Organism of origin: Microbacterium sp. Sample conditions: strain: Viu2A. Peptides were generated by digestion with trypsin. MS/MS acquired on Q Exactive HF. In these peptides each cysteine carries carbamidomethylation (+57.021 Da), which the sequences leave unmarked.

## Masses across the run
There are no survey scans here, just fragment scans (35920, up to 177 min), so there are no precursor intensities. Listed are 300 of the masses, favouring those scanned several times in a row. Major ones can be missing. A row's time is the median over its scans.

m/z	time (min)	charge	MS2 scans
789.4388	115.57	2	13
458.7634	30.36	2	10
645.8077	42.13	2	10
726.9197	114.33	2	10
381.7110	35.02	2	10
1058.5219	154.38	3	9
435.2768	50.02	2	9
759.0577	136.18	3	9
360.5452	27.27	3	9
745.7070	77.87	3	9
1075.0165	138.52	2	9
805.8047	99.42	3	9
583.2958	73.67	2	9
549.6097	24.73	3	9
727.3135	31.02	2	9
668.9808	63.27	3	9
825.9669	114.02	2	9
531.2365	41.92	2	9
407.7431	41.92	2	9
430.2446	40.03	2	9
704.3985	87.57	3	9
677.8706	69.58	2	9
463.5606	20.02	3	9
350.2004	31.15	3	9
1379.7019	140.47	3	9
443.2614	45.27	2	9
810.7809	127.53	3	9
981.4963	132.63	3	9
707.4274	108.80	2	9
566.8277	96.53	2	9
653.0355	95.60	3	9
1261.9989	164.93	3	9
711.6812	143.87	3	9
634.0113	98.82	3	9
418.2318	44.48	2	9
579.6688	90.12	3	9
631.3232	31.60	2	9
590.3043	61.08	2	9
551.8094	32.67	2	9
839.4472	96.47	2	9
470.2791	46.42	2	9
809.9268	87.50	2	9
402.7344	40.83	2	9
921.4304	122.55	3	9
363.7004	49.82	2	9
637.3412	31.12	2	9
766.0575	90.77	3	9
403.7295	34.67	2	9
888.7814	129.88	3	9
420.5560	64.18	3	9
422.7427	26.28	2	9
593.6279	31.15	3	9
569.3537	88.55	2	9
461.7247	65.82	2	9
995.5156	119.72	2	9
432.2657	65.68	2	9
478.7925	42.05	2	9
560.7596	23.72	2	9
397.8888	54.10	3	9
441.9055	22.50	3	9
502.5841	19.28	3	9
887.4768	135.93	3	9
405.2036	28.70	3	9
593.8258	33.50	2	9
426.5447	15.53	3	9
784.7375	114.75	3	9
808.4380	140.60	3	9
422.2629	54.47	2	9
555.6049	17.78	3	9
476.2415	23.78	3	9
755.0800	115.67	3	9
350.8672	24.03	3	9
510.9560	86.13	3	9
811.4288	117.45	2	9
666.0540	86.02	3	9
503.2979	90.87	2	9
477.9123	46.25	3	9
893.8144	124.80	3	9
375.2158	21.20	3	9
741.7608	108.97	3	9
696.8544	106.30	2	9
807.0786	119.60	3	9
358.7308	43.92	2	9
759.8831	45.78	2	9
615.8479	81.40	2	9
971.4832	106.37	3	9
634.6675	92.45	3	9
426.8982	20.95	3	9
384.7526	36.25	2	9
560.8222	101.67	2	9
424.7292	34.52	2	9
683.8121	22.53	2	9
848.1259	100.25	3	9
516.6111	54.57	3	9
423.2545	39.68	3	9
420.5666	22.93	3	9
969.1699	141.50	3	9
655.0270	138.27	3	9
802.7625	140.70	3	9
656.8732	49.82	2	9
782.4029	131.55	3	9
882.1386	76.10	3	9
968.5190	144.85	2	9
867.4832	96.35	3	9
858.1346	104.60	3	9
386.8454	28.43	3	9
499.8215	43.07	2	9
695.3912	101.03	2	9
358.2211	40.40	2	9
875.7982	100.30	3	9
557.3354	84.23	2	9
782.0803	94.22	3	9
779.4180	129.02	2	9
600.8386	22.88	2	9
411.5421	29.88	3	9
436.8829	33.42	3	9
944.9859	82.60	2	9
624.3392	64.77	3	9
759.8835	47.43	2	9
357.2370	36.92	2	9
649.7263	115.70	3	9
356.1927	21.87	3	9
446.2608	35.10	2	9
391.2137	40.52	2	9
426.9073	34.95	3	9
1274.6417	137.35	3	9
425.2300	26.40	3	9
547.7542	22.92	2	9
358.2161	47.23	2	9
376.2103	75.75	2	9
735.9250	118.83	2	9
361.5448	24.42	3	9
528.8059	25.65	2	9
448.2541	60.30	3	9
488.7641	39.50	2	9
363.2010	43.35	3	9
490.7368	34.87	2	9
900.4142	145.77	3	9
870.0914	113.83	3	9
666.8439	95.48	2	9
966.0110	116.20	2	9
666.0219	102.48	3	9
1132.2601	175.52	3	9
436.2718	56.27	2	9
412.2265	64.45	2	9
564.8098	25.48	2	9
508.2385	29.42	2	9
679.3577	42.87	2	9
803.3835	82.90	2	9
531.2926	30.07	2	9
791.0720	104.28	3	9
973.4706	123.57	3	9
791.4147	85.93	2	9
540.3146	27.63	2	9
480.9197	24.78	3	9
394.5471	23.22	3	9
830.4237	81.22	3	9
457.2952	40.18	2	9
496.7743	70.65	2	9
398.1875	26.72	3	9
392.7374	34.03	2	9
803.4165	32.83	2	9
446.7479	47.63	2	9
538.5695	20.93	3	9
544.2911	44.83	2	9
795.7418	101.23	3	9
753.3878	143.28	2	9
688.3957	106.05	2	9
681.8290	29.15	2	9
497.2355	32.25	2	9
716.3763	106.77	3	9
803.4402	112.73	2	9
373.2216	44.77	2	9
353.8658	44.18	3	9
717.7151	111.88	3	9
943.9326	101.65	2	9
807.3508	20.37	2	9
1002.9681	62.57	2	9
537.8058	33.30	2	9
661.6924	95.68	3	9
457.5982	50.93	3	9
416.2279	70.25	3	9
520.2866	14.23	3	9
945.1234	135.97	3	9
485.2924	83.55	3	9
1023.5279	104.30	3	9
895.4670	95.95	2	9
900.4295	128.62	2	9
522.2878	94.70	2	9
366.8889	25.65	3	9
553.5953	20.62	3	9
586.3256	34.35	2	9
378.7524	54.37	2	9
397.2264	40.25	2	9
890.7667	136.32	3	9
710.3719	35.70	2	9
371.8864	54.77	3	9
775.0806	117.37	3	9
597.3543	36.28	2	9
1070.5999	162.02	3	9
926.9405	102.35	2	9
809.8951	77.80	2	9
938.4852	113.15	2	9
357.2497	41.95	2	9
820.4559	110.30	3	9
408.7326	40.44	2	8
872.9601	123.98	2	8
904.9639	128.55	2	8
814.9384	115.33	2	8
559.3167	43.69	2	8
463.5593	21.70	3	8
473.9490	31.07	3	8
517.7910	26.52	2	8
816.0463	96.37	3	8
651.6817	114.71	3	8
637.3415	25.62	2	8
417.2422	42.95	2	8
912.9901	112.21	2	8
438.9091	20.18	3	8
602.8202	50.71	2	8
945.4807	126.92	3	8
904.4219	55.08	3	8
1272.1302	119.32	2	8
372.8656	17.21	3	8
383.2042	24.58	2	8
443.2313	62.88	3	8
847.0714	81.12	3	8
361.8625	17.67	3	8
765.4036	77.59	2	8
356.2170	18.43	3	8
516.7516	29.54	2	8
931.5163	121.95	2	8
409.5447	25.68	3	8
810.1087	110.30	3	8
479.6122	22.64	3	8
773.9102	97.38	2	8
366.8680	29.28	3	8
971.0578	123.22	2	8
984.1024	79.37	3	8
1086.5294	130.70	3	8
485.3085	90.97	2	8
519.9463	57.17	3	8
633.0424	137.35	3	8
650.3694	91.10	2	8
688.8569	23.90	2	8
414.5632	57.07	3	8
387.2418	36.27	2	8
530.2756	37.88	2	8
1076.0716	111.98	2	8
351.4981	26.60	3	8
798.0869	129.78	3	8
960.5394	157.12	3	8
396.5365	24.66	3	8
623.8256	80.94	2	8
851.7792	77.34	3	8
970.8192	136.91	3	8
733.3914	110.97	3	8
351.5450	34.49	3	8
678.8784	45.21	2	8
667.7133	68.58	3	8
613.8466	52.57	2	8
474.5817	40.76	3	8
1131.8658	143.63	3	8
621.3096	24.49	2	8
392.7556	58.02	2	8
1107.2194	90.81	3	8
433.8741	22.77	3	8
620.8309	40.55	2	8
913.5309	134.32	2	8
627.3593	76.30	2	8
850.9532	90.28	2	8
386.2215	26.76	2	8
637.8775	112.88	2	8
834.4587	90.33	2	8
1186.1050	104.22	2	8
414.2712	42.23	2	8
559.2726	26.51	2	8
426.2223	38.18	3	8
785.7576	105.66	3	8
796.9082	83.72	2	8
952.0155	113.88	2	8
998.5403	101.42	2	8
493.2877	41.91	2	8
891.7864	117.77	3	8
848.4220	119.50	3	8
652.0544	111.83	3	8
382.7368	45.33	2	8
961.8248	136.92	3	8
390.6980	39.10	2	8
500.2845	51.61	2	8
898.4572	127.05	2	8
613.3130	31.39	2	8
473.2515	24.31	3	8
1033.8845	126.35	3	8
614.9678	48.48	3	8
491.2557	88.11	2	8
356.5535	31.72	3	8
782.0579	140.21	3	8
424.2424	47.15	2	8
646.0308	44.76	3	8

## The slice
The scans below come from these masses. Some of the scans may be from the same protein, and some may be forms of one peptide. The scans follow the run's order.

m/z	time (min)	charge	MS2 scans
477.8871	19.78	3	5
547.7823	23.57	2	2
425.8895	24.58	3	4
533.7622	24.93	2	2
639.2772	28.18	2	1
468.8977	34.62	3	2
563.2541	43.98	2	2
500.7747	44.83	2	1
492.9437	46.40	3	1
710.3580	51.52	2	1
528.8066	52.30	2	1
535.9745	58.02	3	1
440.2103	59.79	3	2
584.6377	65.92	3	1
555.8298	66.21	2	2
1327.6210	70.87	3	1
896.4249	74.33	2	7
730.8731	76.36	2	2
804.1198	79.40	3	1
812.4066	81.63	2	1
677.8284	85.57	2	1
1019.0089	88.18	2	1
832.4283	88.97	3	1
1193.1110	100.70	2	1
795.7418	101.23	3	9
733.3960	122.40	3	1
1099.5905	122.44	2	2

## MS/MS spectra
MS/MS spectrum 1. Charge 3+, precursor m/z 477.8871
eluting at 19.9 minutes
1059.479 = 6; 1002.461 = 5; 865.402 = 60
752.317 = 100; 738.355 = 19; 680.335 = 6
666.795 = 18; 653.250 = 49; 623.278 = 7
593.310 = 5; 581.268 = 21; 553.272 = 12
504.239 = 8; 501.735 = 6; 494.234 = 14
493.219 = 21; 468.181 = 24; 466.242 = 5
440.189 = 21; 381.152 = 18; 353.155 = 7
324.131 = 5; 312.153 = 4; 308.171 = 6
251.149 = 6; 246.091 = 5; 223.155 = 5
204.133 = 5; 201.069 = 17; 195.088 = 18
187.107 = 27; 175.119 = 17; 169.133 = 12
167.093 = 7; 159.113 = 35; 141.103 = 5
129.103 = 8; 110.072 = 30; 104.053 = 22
Best candidate: VSGEGHIVCGTCR 99%
Peak identities: 110.072 immonium H, 159.113 a2, 167.093 int. GH-CO, 175.119 y1, 187.107 b2, 195.088 int. GH, 223.155 int. HI-CO, 251.149 int. HI, 308.171 int. GHI, 324.131 int. EGH, 381.152 int. GEGH, 493.219 y4, 501.735 y8 2+, 623.278 y11 2+, 653.250 y5, 666.795 y12 2+, 680.335 b7, 752.317 y6, 865.402 y7, 1002.461 y8, 1059.479 y9

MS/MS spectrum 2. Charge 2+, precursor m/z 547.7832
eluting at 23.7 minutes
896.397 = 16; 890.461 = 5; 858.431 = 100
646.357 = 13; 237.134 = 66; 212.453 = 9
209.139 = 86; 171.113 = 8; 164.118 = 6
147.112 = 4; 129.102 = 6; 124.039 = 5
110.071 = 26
Best candidate: HVPDAEISAR 60%
Peak identities: 110.071 immonium H, 209.139 a2, 237.134 b2, 646.357 y6, 858.431 y8

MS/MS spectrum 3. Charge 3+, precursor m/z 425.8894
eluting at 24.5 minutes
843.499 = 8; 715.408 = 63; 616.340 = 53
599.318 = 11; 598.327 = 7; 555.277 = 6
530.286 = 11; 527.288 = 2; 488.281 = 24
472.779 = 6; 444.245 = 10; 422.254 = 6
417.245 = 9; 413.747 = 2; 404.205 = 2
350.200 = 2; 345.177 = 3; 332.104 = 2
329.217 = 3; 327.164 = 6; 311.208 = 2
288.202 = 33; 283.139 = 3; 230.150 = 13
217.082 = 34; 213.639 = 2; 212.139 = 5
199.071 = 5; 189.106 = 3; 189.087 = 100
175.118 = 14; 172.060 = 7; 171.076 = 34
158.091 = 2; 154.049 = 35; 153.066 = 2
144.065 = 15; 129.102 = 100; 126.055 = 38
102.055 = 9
Best candidate: SEDTKVQAELR 99%
Peak identities: 102.055 immonium E, 158.091 y1-NH3, 175.118 y1, 189.087 a2, 199.071 b2-H2O, 212.139 int. TK-H2O, 217.082 b2, 230.150 int. TK, 288.202 y2, 311.208 int. TKV-H2O, 327.164 int. DTK-H2O, 329.217 int. TKV, 332.104 b3, 345.177 int. DTK, 413.747 y7-NH3 2+, 417.245 y3, 422.254 y7 2+, 444.245 int. DTKV, 472.779 y8 2+, 488.281 y4, 530.286 y9 2+, 598.327 y5-H2O, 599.318 y5-NH3, 616.340 y5, 715.408 y6, 843.499 y7

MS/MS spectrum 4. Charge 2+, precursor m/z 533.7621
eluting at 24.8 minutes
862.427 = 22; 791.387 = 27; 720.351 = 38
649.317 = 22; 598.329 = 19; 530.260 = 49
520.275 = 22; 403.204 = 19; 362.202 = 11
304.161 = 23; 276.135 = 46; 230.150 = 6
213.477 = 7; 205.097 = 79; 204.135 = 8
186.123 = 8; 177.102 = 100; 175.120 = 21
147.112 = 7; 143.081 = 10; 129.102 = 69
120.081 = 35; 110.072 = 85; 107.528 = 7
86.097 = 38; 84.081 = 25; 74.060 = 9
Best candidate: GFAAAESAGTGK 99%
Peak identities: 74.060 immonium T, 84.081 immonium K-NH3, 120.081 immonium F, 129.102 y1-H2O, 143.081 int. AA, 147.112 y1, 177.102 a2, 186.123 y2-H2O, 204.135 y2, 205.097 b2, 276.135 b3, 362.202 y4, 520.275 y6, 649.317 y7, 720.351 y8, 791.387 y9, 862.427 y10

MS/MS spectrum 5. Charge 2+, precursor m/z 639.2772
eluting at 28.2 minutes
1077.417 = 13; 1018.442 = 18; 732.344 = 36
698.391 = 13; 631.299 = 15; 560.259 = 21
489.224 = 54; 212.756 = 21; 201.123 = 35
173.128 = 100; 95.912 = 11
Best candidate: SLDDDTAAPCGR 90%
Peak identities: 173.128 a2, 201.123 b2, 489.224 y4, 560.259 y5, 631.299 y6, 732.344 y7, 1077.417 y10

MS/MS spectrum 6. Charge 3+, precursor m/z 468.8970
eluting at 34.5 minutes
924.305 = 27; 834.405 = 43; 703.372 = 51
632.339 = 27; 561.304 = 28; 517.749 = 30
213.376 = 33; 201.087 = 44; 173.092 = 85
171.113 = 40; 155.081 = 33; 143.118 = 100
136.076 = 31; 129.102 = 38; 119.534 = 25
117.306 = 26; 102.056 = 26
Best candidate: EAAVAEMAAKEER 99%
Peak identities: 102.056 a1, 143.118 int. AV-CO, 171.113 int. AV, 173.092 a2, 201.087 b2, 517.749 y9 2+, 561.304 y4, 632.339 y5, 703.372 y6, 834.405 y7

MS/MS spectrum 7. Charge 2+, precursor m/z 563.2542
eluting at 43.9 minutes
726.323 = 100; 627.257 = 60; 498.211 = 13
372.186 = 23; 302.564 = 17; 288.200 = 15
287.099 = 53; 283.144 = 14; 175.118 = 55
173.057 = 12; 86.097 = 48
Best candidate: DGGGIVEYCR 70% or DGGGLVEYCR 30%
Leucine and isoleucine cannot be told apart here.
Peak identities (best match): 86.097 immonium L/I, 173.057 b2, 175.118 y1, 287.099 b4, 498.211 y3, 627.257 y4, 726.323 y5

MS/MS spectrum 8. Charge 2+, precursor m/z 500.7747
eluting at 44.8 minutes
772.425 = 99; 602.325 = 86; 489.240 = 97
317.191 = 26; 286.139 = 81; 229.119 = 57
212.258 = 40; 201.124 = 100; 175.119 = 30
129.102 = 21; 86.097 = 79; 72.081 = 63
Best candidate: VEGLIGDAAR 99%
Peak identities: 72.081 immonium V, 86.097 immonium L/I, 175.119 y1, 201.124 a2, 229.119 b2, 286.139 b3, 317.191 y3, 489.240 y5, 602.325 y6, 772.425 y8

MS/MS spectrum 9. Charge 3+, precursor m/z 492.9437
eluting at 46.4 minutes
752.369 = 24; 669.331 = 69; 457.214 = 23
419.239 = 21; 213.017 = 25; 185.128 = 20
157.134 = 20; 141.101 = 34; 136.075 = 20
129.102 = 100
Best candidate: KKARPQYADMLR 60%
Peak identities: 129.102 b2 2+, 136.075 immonium Y, 419.239 y3

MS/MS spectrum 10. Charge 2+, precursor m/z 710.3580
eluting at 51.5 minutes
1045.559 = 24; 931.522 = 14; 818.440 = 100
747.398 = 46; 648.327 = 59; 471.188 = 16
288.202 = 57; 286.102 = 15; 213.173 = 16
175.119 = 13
Best candidate: STDAGGIAVGTSDIR 99%
Peak identities: 175.119 y1, 286.102 b3-H2O, 288.202 y2, 471.188 b6-H2O, 648.327 y6, 747.398 y7, 818.440 y8, 931.522 y9, 1045.559 y11

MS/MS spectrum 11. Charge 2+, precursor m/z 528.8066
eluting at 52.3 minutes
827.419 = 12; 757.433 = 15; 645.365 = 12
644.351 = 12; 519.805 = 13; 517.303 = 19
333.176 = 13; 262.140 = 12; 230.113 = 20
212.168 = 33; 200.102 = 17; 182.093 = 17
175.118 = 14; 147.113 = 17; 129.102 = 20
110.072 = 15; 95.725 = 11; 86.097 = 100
Best candidate: QAVIQALADK 99%
Peak identities: 86.097 immonium L/I, 129.102 y1-H2O, 147.113 y1, 182.093 b2-H2O, 200.102 b2, 262.140 y2, 333.176 y3, 517.303 y5, 519.805 precursor-H2O 2+, 645.365 y6

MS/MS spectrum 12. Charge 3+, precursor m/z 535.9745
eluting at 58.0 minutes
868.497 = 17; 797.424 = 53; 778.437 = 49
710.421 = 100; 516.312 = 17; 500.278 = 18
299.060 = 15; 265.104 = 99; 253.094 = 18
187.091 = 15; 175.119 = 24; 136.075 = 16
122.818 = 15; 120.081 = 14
Best candidate: TRPNAVTGVPIIPDR 90%
Peak identities: 175.119 y1, 500.278 y4, 710.421 y6, 797.424 b8

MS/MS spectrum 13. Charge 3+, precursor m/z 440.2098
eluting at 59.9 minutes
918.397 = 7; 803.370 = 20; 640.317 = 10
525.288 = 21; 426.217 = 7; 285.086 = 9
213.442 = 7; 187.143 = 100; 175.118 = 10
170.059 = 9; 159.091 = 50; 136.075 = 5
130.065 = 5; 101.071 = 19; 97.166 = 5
Best candidate: TLWDYDVNHR 99%
Peak identities: 136.075 immonium Y, 159.091 immonium W, 175.118 y1, 187.143 a2, 426.217 y3, 525.288 y4, 640.317 y5, 803.370 y6, 918.397 y7

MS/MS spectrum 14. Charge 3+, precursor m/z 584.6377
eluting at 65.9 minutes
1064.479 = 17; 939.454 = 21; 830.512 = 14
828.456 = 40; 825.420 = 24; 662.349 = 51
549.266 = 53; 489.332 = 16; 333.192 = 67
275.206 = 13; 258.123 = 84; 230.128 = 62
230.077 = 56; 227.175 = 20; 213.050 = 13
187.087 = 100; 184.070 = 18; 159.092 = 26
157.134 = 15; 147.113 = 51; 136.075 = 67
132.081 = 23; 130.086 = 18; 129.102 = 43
Best candidate: AWLADSDYNQVTLKK 90%
Peak identities: 129.102 y1-H2O, 130.086 y1-NH3, 136.075 immonium Y, 147.113 y1, 159.092 immonium W, 230.128 a2, 258.123 b2, 275.206 y2, 489.332 y4, 830.512 y7

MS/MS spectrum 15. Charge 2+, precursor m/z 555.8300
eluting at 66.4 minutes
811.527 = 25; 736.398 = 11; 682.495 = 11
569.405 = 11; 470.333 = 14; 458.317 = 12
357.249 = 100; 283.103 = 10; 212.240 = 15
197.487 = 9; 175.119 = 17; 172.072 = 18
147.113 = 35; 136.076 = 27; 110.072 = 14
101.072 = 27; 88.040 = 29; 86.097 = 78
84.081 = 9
Best candidate: NGQEIVIPLK 99%
Peak identities: 84.081 immonium K-NH3, 86.097 immonium L/I, 101.072 immonium Q, 147.113 y1, 172.072 b2, 283.103 b3-NH3, 357.249 y3, 470.333 y4, 569.405 y5, 682.495 y6, 736.398 b7-H2O, 811.527 y7

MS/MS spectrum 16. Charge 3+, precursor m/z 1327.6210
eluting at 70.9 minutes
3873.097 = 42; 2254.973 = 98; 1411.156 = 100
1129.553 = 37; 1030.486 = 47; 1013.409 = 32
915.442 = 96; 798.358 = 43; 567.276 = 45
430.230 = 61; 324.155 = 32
Best candidate: AAIEESGSAVSASPPETAAPADGDVEEAEIVDENKNPDAK 60%
Peak identities: 324.155 int. PPE, 430.230 y4, 567.276 int. PPETAA, 798.358 b9-H2O, 915.442 b10, 1030.486 y9, 1129.553 y10, 1411.156 y27 2+

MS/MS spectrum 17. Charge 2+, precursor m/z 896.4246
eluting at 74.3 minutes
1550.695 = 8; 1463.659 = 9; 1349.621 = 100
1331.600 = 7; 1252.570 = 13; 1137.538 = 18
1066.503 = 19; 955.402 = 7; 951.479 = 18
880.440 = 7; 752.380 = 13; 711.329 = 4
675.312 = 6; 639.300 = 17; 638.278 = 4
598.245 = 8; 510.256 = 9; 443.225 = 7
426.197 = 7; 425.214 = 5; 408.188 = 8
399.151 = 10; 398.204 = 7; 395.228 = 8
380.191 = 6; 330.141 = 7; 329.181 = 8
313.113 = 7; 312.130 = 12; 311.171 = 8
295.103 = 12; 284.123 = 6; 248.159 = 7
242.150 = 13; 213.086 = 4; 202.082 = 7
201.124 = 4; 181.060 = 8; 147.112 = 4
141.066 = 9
Best candidate: AGISNPDADAQIEDFTK 99%
Peak identities: 147.112 y1, 201.124 int. IS, 202.082 int. SN, 213.086 int. PD, 242.150 b3, 248.159 y2, 284.123 int. PDA, 311.171 b4-H2O, 329.181 b4, 395.228 y3, 399.151 int. PDAD, 425.214 b5-H2O, 426.197 b5-NH3, 443.225 b5, 510.256 y4, 598.245 int. PDADAQ, 638.278 b7-NH3, 639.300 y5, 675.312 y12 2+, 752.380 y6, 880.440 y7, 951.479 y8, 1066.503 y9, 1137.538 y10, 1252.570 y11, 1331.600 y12-H2O, 1349.621 y12, 1463.659 y13, 1550.695 y14

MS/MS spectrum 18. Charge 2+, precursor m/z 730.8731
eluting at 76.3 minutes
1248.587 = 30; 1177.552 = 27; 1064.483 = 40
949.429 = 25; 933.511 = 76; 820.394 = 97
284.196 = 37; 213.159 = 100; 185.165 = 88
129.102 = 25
Best candidate: VLALDEPTFGQDR 90%
Peak identities: 185.165 a2, 213.159 b2, 284.196 b3, 820.394 y7, 949.429 y8, 1177.552 y10, 1248.587 y11

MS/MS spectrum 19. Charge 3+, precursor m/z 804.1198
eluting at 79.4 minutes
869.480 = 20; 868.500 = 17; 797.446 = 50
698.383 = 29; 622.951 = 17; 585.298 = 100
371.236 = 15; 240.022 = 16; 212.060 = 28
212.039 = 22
Best candidate: RKGPGPLPATEPIDIAVLPPSER 60%
Peak identities: 585.298 y5, 698.383 y6, 797.446 y7, 868.500 y8

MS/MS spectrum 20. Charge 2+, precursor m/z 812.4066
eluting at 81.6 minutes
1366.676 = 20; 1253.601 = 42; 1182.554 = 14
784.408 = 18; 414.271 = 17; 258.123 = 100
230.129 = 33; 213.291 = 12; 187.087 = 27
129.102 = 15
Best candidate: AWLADSDYNQVTLK 60%
Peak identities: 129.102 y1-H2O, 230.129 a2, 258.123 b2, 1182.554 y10, 1253.601 y11, 1366.676 y12

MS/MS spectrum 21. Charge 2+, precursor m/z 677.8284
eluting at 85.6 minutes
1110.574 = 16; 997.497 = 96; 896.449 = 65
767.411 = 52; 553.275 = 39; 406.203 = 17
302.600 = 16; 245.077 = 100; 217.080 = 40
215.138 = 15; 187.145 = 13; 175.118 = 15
Best candidate: DEITETIFSGSR 99%
Peak identities: 175.118 y1, 187.145 int. IT-CO, 215.138 int. IT, 217.080 a2, 245.077 b2, 406.203 y4, 553.275 y5, 767.411 y7, 896.449 y8, 997.497 y9, 1110.574 y10

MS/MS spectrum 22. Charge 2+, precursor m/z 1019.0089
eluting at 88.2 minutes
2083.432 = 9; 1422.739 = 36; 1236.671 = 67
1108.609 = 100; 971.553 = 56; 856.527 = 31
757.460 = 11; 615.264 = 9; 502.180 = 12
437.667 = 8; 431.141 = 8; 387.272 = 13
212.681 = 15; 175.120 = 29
Best candidate: IADEDAWQHDVQIELVR 99%
Peak identities: 175.120 y1, 387.272 y3, 431.141 int. ADED, 615.264 b6, 757.460 y6, 856.527 y7, 971.553 y8, 1108.609 y9, 1236.671 y10, 1422.739 y11

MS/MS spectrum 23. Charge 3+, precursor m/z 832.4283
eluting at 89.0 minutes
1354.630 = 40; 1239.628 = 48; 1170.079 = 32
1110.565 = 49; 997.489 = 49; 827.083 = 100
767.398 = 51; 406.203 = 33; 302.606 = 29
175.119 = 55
Against scan 21, this peptide measures about 1140.62 Da heavier. The peaks in common include that scan's y1, y4, y7, y9 and y10.
Best candidate: RQALSMAINRDEITETIFSGSR 90%
Peak identities: 175.119 y1, 406.203 y4, 767.398 y7, 997.489 y9, 1110.565 y10, 1170.079 y21 2+, 1239.628 y11, 1354.630 y12

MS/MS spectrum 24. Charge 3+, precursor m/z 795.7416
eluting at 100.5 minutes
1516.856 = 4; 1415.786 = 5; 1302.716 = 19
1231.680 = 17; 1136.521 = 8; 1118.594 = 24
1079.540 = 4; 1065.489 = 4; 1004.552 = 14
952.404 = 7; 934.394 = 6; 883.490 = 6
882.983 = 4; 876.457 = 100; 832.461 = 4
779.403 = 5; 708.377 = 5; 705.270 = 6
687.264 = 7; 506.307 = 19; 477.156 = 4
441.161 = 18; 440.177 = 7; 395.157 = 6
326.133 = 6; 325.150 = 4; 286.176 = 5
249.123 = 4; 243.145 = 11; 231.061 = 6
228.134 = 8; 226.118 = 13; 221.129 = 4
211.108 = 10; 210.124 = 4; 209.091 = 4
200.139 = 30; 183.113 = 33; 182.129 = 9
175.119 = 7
Best candidate: QVDDYTFTIALNKPASDFALR 99%
Peak identities: 175.119 y1, 200.139 a2, 210.124 b2-H2O, 211.108 b2-NH3, 221.129 int. TF-CO, 228.134 b2, 231.061 int. DD, 243.145 int. NK, 249.123 int. TF, 286.176 int. TIA, 325.150 b3-H2O, 326.133 b3-NH3, 440.177 b4-H2O, 441.161 b4-NH3, 506.307 y4, 705.270 b6-NH3, 779.403 y7, 832.461 y15 2+, 876.457 y8, 882.983 y16 2+, 883.490 y16 2+ isotope, 952.404 b8-H2O, 1004.552 y9, 1065.489 b9-H2O, 1079.540 y19 2+, 1118.594 y10, 1136.521 b10-H2O, 1231.680 y11, 1302.716 y12, 1516.856 y14

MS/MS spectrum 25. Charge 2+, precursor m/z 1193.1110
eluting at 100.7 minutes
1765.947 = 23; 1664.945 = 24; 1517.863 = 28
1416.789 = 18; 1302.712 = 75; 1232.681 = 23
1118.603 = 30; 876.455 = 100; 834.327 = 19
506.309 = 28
The same neutral mass as scan 24, at another charge and at about the same time. Recurring here: scan 24's y4, y8, y10 and y12.
Best candidate: QVDDYTFTIALNKPASDFALR 60%
Peak identities: 506.309 y4, 876.455 y8, 1118.603 y10, 1302.712 y12

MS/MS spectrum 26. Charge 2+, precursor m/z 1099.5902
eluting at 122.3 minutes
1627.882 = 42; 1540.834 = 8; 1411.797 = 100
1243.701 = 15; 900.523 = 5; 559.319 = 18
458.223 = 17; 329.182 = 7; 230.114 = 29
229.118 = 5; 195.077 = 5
Best candidate: TQVEISEPAPFVLIDGDVLR 65% or TQVELSEPAPFVLIDGDVLR 20%
Leucine and isoleucine cannot be told apart here.
Peak identities (best match): 229.118 int. VE, 230.114 b2, 329.182 b3, 458.223 b4, 559.319 y5, 900.523 y8, 1243.701 y11, 1411.797 y13, 1540.834 y14, 1627.882 y15

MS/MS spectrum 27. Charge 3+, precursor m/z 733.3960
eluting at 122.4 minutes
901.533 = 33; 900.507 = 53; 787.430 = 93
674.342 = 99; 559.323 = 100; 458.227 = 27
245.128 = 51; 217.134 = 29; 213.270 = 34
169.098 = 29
Best candidate: TQVEISEPAPFVLIDGDVLR 65% or TQVELSEPAPFVLIDGDVLR 20%
Leucine and isoleucine cannot be told apart here.
Peak identities (best match): 169.098 int. PA, 217.134 int. PF-CO, 245.128 int. PF, 458.227 b4, 559.323 y5, 674.342 y6, 787.430 y7, 900.507 y8

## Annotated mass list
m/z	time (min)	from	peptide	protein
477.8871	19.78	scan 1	VSGEGHIVCGTCR	L-threonine 3-dehydrogenase (A0AAD3X5K5)
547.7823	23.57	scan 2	HVPDAEISAR (uncertain)	Energy-coupling factor ABC transporter ATP-binding protein (A0AAD3ZY70), if the peptide is right
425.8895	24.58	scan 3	SEDTKVQAELR	rplY
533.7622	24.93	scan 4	GFAAAESAGTGK	L-threonine 3-dehydrogenase (A0AAD3X5K5)
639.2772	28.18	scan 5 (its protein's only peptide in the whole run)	SLDDDTAAPCGR	ATP-dependent DNA helicase RecQ (A0AAJ5VD18) (rests on one peptide)
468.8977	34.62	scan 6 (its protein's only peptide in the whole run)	EAAVAEMAAKEER	Cation:dicarboxylase symporter family transporter (A0AAJ5SL49) (rests on one peptide)
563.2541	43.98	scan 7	DGGGIVEYCR (I or L uncertain)	Aldo/keto reductase (A0A4Y4B2A8)
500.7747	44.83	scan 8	VEGLIGDAAR	DNA 3'-5' helicase (A0AAJ5VD16)
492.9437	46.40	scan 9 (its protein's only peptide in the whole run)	KKARPQYADMLR (uncertain)	Serine recombinase (A0A4Y4B6M5), if the peptide is right (rests on one peptide)
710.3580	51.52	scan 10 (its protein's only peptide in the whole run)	STDAGGIAVGTSDIR	cydD (rests on one peptide)
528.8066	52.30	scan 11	QAVIQALADK	Glycosyl transferase (A0AAD4A058)
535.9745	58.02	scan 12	TRPNAVTGVPIIPDR	Mechanosensitive ion channel (A0AAD4A017)
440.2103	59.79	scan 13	TLWDYDVNHR	CDP-glycerol glycerophosphotransferase family protein (A0ACD4B2J5)
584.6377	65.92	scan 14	AWLADSDYNQVTLKK	Glycosyl transferase (A0AAD4A058)
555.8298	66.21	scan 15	NGQEIVIPLK	purQ
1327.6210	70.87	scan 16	AAIEESGSAVSASPPETAAPADGDVEEAEIVDENKNPDAK (uncertain)	Glycosyl transferase (A0AAD4A058), if the peptide is right
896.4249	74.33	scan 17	AGISNPDADAQIEDFTK	ABC transporter substrate-binding protein (A0AAD3ZZA7)
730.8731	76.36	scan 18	VLALDEPTFGQDR	Energy-coupling factor ABC transporter ATP-binding protein (A0AAD3ZY70)
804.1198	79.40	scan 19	RKGPGPLPATEPIDIAVLPPSER (uncertain)	Glycosyl transferase (A0AAD4A058), if the peptide is right
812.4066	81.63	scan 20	AWLADSDYNQVTLK (uncertain)	Glycosyl transferase (A0AAD4A058), if the peptide is right
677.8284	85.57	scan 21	DEITETIFSGSR	ABC transporter substrate-binding protein (A0AAD3ZZA7)
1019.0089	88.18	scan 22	IADEDAWQHDVQIELVR	ABC transporter substrate-binding protein (A0AAD3ZZA7)
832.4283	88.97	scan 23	RQALSMAINRDEITETIFSGSR	ABC transporter substrate-binding protein (A0AAD3ZZA7)
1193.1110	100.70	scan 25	QVDDYTFTIALNKPASDFALR (uncertain)	ABC transporter substrate-binding protein (A0AAD3ZZA7), if the peptide is right
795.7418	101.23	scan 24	QVDDYTFTIALNKPASDFALR	ABC transporter substrate-binding protein (A0AAD3ZZA7)
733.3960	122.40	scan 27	TQVEISEPAPFVLIDGDVLR (I or L uncertain)	Glycosyl transferase (A0AAD4A058)
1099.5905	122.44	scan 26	TQVEISEPAPFVLIDGDVLR (I or L uncertain)	Glycosyl transferase (A0AAD4A058)

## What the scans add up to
- Scans 1 and 4: 2 peptides of L-threonine 3-dehydrogenase (F6W70_09925, A0AAD3X5K5, Microbacterium maritypicum). These scans cover residues 85-97 and 328-339 of its 347 residues.
- Scans 11, 14, 26 and 27: 3 peptides of Glycosyl transferase (F6W70_07770, A0AAD4A058, Microbacterium maritypicum). These scans cover residues 35-54, 82-96 and 544-553 of its 661 residues. Scans 16, 19 and 20 may belong here too.
- Scans 17, 21, 22, 23 and 24: 5 peptides of ABC transporter substrate-binding protein (F6W70_05415, A0AAD3ZZA7, Microbacterium maritypicum). These scans cover residues 169-189, 221-237, 323-344 and 486-502 of its 550 residues. Scan 25 may belong here too.